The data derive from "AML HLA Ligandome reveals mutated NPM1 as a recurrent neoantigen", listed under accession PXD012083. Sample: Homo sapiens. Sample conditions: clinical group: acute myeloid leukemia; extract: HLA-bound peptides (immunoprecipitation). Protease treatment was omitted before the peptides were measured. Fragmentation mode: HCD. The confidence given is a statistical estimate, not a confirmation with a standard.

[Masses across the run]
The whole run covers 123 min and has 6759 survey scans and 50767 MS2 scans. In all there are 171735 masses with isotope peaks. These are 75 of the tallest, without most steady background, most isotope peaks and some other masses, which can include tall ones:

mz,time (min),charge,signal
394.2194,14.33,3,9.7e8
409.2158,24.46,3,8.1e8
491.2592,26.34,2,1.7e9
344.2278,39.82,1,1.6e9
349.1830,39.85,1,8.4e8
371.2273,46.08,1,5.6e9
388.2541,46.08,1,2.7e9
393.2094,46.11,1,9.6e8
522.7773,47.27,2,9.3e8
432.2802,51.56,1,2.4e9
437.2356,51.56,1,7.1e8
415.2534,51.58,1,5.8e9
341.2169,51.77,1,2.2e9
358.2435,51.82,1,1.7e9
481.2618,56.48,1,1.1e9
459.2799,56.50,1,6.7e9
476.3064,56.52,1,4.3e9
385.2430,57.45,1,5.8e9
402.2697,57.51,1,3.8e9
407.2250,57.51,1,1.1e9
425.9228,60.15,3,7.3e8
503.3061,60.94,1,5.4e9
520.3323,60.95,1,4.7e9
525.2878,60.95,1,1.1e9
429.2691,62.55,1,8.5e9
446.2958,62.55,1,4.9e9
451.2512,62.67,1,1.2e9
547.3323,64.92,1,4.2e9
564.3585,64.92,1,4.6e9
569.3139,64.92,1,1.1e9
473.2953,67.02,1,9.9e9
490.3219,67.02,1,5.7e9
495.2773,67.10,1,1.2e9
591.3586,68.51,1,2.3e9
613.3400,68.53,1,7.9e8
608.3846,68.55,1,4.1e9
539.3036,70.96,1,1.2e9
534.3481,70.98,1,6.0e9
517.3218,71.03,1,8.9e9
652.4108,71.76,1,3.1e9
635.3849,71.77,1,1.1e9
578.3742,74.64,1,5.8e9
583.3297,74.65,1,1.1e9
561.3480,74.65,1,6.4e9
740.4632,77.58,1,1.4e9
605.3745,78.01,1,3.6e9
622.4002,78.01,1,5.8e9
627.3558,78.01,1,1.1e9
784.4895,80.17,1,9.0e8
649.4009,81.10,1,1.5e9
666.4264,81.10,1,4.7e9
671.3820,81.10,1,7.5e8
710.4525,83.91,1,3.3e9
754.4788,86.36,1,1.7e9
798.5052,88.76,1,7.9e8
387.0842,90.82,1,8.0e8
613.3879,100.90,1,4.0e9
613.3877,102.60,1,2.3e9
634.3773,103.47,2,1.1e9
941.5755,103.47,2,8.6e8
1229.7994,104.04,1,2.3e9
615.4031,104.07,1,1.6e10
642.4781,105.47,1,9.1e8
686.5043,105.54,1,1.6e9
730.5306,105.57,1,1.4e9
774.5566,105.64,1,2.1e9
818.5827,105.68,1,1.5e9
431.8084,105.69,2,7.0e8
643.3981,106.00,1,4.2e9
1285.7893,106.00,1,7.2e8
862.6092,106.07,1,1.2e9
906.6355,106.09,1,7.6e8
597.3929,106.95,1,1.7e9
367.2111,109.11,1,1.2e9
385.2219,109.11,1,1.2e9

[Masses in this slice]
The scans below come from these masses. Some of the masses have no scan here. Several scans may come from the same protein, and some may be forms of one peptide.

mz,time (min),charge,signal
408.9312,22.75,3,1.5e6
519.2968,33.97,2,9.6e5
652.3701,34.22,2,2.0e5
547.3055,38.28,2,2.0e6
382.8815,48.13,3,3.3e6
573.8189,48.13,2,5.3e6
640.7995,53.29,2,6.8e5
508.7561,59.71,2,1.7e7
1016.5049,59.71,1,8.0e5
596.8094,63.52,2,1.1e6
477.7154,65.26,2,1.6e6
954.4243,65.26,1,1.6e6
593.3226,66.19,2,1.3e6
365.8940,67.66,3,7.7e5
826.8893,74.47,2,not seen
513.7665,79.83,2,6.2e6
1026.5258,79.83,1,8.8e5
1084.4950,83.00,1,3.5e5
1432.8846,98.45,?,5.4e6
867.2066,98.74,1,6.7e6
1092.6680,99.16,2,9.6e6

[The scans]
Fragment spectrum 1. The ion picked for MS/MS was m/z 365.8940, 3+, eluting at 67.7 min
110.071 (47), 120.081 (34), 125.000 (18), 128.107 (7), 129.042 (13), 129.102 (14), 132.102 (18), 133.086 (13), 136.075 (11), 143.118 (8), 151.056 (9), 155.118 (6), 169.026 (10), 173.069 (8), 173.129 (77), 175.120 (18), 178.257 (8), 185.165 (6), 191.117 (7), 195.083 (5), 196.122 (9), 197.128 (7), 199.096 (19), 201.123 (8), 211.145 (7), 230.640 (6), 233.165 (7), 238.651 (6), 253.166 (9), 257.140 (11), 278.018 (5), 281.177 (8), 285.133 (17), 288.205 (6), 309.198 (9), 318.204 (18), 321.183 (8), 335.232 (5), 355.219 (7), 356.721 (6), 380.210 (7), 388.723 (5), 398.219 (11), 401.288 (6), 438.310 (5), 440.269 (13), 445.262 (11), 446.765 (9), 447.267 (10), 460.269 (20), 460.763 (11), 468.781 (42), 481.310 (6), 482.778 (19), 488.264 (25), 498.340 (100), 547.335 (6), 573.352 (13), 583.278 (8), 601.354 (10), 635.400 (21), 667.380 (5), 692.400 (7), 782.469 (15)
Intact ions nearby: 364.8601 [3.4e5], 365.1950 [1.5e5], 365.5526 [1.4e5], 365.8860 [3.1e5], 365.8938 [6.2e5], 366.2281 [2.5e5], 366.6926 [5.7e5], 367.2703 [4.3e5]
Top hit: TVIFHPLLR, near certain, 99%
Peaks accounted for:
110.071: imm(H)
120.081: imm(F)
173.129: a2
175.120: y1
201.123: b2
288.205: y2
318.204: y5²⁺
398.219: internal-IFH
401.288: y3
481.310: y4-NH3
498.340: y4
635.400: y5
782.469: y6

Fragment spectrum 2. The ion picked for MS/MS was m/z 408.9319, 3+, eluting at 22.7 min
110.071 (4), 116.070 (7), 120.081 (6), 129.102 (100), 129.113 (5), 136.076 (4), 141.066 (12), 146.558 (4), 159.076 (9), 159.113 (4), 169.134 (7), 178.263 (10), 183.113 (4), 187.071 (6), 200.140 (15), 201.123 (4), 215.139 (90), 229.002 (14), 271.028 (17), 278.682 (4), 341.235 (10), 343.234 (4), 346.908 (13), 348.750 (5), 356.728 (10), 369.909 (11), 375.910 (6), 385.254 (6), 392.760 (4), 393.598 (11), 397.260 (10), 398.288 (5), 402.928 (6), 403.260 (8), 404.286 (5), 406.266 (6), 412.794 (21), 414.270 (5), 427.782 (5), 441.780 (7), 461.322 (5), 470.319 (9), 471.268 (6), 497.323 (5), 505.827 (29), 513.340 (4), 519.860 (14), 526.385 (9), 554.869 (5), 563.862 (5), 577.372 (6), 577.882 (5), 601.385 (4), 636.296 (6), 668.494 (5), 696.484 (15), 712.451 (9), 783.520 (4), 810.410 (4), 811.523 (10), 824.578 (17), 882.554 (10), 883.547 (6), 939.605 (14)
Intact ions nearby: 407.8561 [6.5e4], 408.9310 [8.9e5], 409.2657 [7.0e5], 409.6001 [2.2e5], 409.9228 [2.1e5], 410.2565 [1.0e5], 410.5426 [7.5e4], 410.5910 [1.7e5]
Top hit: ADKRIKVAKPV, near certain, 99%
Peaks accounted for:
129.113: imm(R)
159.076: a2
187.071: b2
215.139: y2
343.234: y3
346.908: y9³⁺
356.728: b6²⁺
385.254: y10³⁺
397.260: b7-H2O²⁺
398.288: internal-KRI
402.928: precursor-H2O³⁺
403.260: precursor-NH3³⁺
406.266: b7²⁺
414.270: y4
441.780: b8²⁺
471.268: b4
505.827: b9²⁺
513.340: y5
519.860: y9²⁺
526.385: internal-KRIK
577.372: y10²⁺
712.451: b6
783.520: a7
811.523: b7
882.554: b8

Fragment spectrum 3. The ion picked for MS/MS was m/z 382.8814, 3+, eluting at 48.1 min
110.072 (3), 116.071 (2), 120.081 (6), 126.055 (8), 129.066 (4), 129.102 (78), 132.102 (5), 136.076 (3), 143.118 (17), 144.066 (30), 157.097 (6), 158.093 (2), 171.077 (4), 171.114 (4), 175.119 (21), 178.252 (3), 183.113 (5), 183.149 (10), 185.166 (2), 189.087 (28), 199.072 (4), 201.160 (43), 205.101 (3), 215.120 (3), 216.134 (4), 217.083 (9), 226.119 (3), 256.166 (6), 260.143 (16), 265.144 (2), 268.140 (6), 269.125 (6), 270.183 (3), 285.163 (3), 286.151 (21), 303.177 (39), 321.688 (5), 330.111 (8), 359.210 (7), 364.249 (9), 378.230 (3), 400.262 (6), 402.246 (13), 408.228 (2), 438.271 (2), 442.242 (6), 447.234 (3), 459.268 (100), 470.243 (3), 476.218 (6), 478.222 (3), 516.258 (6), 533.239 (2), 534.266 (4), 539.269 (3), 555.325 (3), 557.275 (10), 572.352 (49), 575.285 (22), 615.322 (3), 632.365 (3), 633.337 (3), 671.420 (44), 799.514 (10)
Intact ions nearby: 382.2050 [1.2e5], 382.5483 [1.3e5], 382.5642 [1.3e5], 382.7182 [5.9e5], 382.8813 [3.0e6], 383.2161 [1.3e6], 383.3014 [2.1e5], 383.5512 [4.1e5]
Top hit: DTMKVLGVQR, near certain, 99%
Peaks accounted for:
129.102: internal-GV-CO
143.118: internal-LG-CO
157.097: internal-GV
158.093: y1-NH3
171.114: internal-LG
175.119: y1
189.087: a2
199.072: b2-H2O
217.083: b2
260.143: internal-MK
270.183: internal-VLG
286.151: y2-NH3
303.177: y2
330.111: b3-H2O
359.210: internal-MKV
400.262: y7²⁺
402.246: y3
442.242: y4-NH3
459.268: y4
476.218: b4
555.325: y5-NH3
557.275: b5-H2O
572.352: y5
575.285: b5
671.420: y6
799.514: y7

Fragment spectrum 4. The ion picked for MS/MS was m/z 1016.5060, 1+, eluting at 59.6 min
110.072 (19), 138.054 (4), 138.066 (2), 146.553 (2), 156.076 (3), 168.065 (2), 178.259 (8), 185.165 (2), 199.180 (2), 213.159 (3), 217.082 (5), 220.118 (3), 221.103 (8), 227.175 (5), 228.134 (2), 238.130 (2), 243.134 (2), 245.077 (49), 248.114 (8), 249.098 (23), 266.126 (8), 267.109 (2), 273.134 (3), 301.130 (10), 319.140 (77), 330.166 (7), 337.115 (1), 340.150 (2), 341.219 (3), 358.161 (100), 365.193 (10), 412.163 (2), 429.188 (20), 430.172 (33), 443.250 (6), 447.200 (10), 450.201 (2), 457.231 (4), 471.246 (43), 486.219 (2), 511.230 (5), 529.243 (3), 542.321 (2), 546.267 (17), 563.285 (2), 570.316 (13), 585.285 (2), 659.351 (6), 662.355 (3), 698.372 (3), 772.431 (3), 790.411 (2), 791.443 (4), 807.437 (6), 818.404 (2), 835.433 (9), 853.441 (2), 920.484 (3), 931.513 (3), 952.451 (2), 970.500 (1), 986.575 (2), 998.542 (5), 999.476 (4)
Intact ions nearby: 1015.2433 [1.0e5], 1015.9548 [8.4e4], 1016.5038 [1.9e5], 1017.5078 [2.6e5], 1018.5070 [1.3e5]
Top hit: DELIVQHY, near certain, 99%
Peaks accounted for:
110.072: imm(H)
185.165: internal-IV-CO
199.180: internal-LI-CO
213.159: internal-IV
217.082: a2
227.175: internal-LI
228.134: internal-VQ
238.130: internal-QH-CO
243.134: internal-EL
245.077: b2
266.126: internal-QH
301.130: y2-H2O
319.140: y2
330.166: a3
341.219: internal-IVQ
358.161: b3
365.193: internal-VQH
429.188: y3-H2O
443.250: a4
447.200: y3
471.246: b4
529.243: y4-NH3
542.321: a5
546.267: y4
570.316: b5
659.351: y5
698.372: b6
772.431: y6
807.437: a7
818.404: b7-NH3
835.433: b7
999.476: precursor-NH3

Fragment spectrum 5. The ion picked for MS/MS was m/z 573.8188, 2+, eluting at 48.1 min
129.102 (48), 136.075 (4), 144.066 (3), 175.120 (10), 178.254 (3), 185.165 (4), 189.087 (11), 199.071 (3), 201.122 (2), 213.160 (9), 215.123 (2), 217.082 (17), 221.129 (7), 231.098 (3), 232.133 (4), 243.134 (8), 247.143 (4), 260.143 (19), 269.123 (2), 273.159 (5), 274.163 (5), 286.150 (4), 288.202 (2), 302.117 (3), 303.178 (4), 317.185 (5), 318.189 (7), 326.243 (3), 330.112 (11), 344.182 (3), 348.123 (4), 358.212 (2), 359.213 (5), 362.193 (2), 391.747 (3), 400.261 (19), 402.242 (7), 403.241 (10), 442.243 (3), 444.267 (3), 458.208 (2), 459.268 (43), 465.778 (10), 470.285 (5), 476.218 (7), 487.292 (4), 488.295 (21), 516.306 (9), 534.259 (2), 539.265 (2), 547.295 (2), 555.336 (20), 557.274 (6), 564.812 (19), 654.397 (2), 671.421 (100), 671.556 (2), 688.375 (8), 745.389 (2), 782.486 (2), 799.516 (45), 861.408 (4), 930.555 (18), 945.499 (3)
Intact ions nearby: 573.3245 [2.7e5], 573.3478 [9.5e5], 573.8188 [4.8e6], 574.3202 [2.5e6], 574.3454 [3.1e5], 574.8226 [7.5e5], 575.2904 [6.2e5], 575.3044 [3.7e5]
The same neutral mass as scan 3, in a different charge state and at about the same time. Shared peaks include scan 3's b4, y1, y2, y3, y4, y6, y7 and y7²⁺.
Top hit: DTMKVLGVQR, near certain, 99%
Peaks accounted for:
175.120: y1
185.165: internal-VL-CO
189.087: a2
199.071: b2-H2O
213.160: internal-VL
217.082: b2
260.143: internal-MK
286.150: y2-NH3
303.178: y2
330.112: b3-H2O
348.123: b3
359.213: internal-MKV
391.747: y7-NH3²⁺
400.261: y7²⁺
402.242: y3
442.243: y4-NH3
458.208: b4-H2O
459.268: y4
465.778: y8²⁺
476.218: b4
516.306: y9²⁺
557.274: b5-H2O
564.812: precursor-H2O²⁺
654.397: y6-NH3
671.421: y6
688.375: b6
745.389: b7
782.486: y7-NH3
799.516: y7
930.555: y8

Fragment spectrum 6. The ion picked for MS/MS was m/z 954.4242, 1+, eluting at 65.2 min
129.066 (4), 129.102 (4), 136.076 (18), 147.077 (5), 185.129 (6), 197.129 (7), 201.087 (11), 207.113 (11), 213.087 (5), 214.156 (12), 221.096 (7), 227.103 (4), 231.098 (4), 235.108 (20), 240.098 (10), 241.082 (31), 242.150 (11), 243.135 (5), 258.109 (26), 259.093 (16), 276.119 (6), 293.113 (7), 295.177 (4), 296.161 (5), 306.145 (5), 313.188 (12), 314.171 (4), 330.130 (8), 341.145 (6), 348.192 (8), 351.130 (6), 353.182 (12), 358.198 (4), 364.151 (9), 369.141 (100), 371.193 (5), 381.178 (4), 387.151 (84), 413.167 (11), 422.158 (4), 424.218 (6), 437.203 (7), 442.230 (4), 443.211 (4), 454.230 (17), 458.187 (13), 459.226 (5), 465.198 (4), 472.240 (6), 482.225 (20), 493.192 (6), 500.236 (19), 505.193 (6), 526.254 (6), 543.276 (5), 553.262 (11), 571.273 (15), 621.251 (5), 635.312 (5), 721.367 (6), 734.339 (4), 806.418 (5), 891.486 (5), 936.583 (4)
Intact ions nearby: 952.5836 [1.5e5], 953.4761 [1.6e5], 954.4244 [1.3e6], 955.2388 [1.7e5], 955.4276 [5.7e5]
Top hit: EEQIAYAM, near certain, 98%
Peaks accounted for:
136.076: imm(Y)
221.096: y2
231.098: a2
259.093: b2
306.145: internal-AYA
313.188: internal-QIA
348.192: internal-IAY
353.182: internal-EQI-H2O
371.193: internal-EQI
387.151: b3
442.230: internal-EQIA
472.240: a4
482.225: b4-H2O
500.236: b4
543.276: a5
553.262: b5-H2O
571.273: b5
734.339: b6

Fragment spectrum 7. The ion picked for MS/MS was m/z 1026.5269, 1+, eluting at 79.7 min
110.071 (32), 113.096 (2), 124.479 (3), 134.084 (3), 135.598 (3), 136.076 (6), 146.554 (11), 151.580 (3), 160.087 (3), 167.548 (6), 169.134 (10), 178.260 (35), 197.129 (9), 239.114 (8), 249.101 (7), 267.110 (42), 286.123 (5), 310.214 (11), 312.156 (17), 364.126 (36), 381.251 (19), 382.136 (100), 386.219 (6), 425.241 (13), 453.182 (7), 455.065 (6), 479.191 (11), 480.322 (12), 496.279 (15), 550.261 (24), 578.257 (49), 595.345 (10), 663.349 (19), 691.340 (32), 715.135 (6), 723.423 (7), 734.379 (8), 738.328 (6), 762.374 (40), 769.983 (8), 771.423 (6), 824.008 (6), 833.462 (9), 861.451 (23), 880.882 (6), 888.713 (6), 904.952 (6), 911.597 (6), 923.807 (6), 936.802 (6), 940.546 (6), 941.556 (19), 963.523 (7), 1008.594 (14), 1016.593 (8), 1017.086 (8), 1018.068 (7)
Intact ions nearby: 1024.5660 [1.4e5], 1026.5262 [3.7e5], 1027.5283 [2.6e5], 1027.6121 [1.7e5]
Top hit: HEDPVIAVF, near certain, 99%
Peaks accounted for:
110.071: imm(H)
169.134: internal-PV-CO
197.129: internal-PV
239.114: a2
267.110: b2
310.214: internal-PVI
312.156: internal-DPV
381.251: internal-PVIA
382.136: b3
425.241: internal-DPVI
479.191: b4
480.322: internal-PVIAV
550.261: a5
578.257: b5
663.349: a6
691.340: b6
734.379: a7
762.374: b7
861.451: b8

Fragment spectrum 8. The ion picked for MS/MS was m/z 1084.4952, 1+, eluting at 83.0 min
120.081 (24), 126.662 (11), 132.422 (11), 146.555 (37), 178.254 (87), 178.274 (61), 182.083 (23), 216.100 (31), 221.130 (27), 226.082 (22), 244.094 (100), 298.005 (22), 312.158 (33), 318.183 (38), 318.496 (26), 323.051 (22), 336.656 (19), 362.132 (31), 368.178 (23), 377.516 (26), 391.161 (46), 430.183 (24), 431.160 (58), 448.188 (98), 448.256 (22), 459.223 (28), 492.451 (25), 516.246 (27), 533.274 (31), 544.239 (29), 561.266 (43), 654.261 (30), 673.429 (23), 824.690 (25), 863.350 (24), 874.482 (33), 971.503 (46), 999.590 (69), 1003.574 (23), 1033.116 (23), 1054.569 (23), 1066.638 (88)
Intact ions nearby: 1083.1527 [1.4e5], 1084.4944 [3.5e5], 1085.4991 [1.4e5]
Top hit: NEFGLVENY, near certain, 99%
Peaks accounted for:
120.081: imm(F)
182.083: y1
216.100: a2
244.094: b2
318.183: internal-FGL
391.161: b3
430.183: b4-H2O
431.160: b4-NH3
448.188: b4
533.274: a5
544.239: b5-NH3
561.266: b5

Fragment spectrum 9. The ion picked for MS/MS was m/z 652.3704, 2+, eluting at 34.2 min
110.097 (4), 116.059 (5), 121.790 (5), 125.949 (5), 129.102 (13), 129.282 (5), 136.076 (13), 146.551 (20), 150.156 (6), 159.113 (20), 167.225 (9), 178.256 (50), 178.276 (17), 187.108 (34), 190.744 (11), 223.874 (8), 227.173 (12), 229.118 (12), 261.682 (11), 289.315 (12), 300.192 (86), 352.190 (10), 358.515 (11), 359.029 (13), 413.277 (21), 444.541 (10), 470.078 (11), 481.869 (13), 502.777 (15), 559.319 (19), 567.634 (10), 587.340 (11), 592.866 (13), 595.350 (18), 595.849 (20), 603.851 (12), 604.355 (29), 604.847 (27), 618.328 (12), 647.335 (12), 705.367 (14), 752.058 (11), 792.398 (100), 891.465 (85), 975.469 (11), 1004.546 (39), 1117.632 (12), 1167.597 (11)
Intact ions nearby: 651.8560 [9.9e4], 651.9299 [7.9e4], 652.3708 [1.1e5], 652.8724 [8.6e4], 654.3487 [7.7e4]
Top hit: SVILVSSGSRGNK, near certain, 99%
Peaks accounted for:
129.102: y1-H2O
159.113: a2
187.108: b2
227.173: internal-IL
300.192: b3
413.277: b4
502.777: y10²⁺
559.319: y11²⁺
618.328: y6
705.367: y7
792.398: y8
891.465: y9
1004.546: y10
1117.632: y11

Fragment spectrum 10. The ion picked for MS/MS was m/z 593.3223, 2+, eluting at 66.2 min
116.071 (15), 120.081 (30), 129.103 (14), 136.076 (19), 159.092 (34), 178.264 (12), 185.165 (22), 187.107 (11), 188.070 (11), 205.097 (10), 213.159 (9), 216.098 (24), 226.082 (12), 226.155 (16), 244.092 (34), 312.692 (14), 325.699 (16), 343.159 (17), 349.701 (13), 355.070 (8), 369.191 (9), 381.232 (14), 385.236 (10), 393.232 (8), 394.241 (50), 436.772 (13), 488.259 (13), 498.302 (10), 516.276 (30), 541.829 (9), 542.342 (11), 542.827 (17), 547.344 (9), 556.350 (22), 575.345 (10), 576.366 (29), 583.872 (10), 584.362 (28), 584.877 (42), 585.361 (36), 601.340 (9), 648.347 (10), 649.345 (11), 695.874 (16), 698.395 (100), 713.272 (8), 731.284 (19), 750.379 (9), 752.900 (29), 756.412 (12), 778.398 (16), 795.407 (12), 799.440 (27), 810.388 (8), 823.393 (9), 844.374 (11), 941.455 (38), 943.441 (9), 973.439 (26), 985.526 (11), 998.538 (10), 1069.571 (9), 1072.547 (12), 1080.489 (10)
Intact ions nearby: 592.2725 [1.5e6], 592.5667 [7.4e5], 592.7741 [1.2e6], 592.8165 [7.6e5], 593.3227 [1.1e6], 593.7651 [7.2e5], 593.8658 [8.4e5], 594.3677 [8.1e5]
Top hit: LSWTPIAQNR, near certain, 99%
Peaks accounted for:
159.092: imm(W)
349.701: y6²⁺
369.191: b3-H2O
488.259: b4
601.340: y5
698.395: b6
799.440: y7
985.526: y8
1072.547: y9

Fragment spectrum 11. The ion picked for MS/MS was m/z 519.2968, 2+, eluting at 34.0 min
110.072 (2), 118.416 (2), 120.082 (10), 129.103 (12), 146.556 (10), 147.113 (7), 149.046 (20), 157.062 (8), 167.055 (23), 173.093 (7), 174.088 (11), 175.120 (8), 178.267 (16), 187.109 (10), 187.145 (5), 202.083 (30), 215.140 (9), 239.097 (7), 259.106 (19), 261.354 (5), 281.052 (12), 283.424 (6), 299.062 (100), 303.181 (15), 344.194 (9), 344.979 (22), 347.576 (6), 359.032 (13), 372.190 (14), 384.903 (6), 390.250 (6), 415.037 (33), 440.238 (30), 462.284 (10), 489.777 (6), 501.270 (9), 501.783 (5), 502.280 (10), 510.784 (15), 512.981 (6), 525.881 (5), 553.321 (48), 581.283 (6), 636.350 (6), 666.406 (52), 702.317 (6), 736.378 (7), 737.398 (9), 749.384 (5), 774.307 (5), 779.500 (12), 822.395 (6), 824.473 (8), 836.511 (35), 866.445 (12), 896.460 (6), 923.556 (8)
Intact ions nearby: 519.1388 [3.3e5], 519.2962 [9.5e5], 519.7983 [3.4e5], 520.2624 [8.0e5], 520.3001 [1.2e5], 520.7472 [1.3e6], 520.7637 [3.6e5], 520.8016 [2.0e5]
Top hit: NSGLILHQR, near certain, 99%
Peaks accounted for:
110.072: imm(H)
174.088: a2
175.120: y1
202.083: b2
259.106: b3
303.181: y2
344.194: a4
372.190: b4
390.250: y6²⁺
440.238: y3
462.284: y8²⁺
510.784: precursor-NH3²⁺
553.321: y4
666.406: y5
779.500: y6
836.511: y7
923.556: y8

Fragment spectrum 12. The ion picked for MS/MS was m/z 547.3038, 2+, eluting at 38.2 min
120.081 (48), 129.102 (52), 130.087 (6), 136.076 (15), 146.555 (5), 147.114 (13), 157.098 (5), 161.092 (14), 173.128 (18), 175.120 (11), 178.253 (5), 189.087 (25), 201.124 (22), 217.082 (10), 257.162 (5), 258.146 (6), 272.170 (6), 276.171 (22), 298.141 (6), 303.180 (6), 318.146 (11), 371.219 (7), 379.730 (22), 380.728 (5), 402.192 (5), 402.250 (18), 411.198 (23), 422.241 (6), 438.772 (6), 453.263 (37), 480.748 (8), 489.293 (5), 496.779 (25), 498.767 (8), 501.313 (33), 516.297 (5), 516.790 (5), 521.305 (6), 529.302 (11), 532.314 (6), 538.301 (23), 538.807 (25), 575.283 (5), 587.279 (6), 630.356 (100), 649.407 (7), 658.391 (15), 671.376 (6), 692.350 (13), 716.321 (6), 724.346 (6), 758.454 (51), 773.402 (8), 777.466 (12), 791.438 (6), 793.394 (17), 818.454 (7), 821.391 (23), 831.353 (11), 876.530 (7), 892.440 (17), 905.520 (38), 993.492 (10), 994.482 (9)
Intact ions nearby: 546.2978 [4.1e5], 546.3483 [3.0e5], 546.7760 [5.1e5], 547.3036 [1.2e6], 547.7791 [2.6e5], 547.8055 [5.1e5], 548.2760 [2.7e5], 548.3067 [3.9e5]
Top hit: TSFKEVVQR, near certain, 99%
Peaks accounted for:
120.081: imm(F)
161.092: a2
175.120: y1
189.087: b2
258.146: internal-KE
276.171: internal-FK
303.180: y2
318.146: b3-H2O
371.219: y6-NH3²⁺
379.730: y6²⁺
402.250: y3
453.263: y7²⁺
496.779: y8²⁺
501.313: y4
538.301: precursor-H2O²⁺
538.807: precursor-H2O²⁺+i
575.283: b5-H2O
630.356: y5
758.454: y6
791.438: b7
905.520: y7

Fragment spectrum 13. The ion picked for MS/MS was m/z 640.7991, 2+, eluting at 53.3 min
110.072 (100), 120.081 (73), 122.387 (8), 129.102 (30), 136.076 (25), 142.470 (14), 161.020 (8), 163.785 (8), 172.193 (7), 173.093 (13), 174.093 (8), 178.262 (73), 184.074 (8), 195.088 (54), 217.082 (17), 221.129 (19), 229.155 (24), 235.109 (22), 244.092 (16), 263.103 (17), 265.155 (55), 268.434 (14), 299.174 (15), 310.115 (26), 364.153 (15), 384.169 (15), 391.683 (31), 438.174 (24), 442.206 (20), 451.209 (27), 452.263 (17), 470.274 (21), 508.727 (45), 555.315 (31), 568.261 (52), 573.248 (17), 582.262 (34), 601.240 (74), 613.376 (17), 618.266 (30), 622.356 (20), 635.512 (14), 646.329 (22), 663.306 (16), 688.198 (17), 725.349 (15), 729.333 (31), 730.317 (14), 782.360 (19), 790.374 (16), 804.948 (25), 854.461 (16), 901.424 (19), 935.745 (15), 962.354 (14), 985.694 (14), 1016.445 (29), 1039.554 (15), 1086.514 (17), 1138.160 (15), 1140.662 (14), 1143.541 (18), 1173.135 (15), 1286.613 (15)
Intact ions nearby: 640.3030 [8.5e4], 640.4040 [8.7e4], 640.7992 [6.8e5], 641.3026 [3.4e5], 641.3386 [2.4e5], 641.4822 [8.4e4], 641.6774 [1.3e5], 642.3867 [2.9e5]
Top hit: HGDQYKATDFV, near certain, 99%
Peaks accounted for:
110.072: imm(H)
120.081: imm(F)
136.076: imm(Y)
173.093: internal-AT
195.088: b2
217.082: internal-TD
235.109: internal-DF-CO
244.092: internal-DQ
263.103: internal-DF
265.155: y2
310.115: b3
364.153: internal-TDF
391.683: b7-H2O²⁺
438.174: b4
442.206: b8-H2O²⁺
451.209: b8²⁺
508.727: b9²⁺
573.248: b10-H2O²⁺
582.262: b10²⁺
601.240: b5
729.333: b6
782.360: b7-H2O
901.424: b8
1016.445: b9
1086.514: y9
1143.541: y10

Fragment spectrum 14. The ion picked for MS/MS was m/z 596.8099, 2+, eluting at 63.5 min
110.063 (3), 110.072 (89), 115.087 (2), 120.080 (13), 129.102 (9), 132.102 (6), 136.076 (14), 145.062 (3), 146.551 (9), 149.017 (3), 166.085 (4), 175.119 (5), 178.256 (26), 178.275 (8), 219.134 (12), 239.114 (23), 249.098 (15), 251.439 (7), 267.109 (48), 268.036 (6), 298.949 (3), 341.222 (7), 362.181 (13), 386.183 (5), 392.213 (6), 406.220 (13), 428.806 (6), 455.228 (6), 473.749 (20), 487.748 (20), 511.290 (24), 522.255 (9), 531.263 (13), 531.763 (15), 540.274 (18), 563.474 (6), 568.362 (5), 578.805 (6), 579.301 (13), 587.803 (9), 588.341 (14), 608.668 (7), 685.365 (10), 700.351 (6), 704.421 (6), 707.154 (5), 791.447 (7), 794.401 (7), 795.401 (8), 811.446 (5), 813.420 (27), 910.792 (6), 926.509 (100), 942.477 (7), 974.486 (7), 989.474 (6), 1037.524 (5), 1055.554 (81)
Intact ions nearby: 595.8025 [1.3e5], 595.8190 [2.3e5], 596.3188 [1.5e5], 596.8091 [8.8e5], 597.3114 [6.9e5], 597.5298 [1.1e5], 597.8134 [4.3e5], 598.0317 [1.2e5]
Top hit: HELQRFYSL, near certain, 99%
Peaks accounted for:
110.072: imm(H)
120.080: imm(F)
132.102: y1
136.076: imm(Y)
219.134: y2
239.114: a2
249.098: b2-H2O
267.109: b2
362.181: b3-H2O
487.748: b7²⁺
522.255: b8-H2O²⁺
531.263: b8²⁺
531.763: b8²⁺+i
587.803: precursor-H2O²⁺
685.365: y5
794.401: b6-NH3
813.420: y6
926.509: y7
974.486: b7
1055.554: y8

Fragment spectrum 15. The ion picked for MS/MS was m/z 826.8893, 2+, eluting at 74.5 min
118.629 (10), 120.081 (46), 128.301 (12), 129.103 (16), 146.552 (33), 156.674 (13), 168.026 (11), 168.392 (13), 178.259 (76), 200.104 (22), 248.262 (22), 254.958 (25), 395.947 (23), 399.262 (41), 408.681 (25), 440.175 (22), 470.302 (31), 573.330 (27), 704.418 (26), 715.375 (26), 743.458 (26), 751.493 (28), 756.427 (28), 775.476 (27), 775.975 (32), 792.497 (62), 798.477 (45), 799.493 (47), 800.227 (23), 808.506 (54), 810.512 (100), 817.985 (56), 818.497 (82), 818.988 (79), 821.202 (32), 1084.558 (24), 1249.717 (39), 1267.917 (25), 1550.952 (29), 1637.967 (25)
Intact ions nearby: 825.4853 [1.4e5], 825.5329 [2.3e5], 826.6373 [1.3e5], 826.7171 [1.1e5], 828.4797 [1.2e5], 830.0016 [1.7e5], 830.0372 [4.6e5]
Top hit: unassigned

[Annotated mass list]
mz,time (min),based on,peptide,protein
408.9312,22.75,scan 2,ADKRIKVAKPV,IDH2
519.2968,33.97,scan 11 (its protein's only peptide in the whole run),NSGLILHQR,ZNF304 (rests on one peptide)
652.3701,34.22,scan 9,SVILVSSGSRGNK,NPRL3
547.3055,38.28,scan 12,TSFKEVVQR,TTC27
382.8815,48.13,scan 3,DTMKVLGVQR,EXOC4
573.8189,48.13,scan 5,DTMKVLGVQR,EXOC4
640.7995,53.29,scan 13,HGDQYKATDFV,IDH2
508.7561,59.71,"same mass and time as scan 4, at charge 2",DELIVQHY,EXOC4
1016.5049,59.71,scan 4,DELIVQHY,EXOC4
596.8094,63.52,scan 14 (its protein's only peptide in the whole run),HELQRFYSL,SNX29 (rests on one peptide)
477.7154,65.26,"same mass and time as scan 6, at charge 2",EEQIAYAM,PSMD4
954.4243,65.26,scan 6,EEQIAYAM,PSMD4
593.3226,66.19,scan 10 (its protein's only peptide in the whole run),LSWTPIAQNR,VAV1 (rests on one peptide)
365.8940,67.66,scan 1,TVIFHPLLR,EXOC4
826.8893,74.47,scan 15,unknown,-
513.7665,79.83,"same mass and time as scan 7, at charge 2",HEDPVIAVF,NPRL3
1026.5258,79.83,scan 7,HEDPVIAVF,NPRL3
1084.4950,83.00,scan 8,NEFGLVENY,ARL13B
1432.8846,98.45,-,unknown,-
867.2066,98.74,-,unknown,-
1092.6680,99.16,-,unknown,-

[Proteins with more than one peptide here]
- Scans 1, 3, 4 and 5: 3 peptides of Exocyst complex component 4 (EXOC4, Q96A65). These scans cover residues 59-66, 497-505 and 565-574 of its 974 residues.
- Scans 2 and 13: 2 peptides of Isocitrate dehydrogenase [NADP], mitochondrial (IDH2, P48735). These scans cover residues 40-50 and 175-185 of its 452 residues.
- Scans 7 and 9: 2 peptides of GATOR1 complex protein NPRL3 (NPRL3, Q12980). These scans cover residues 9-21 and 556-564 of its 569 residues.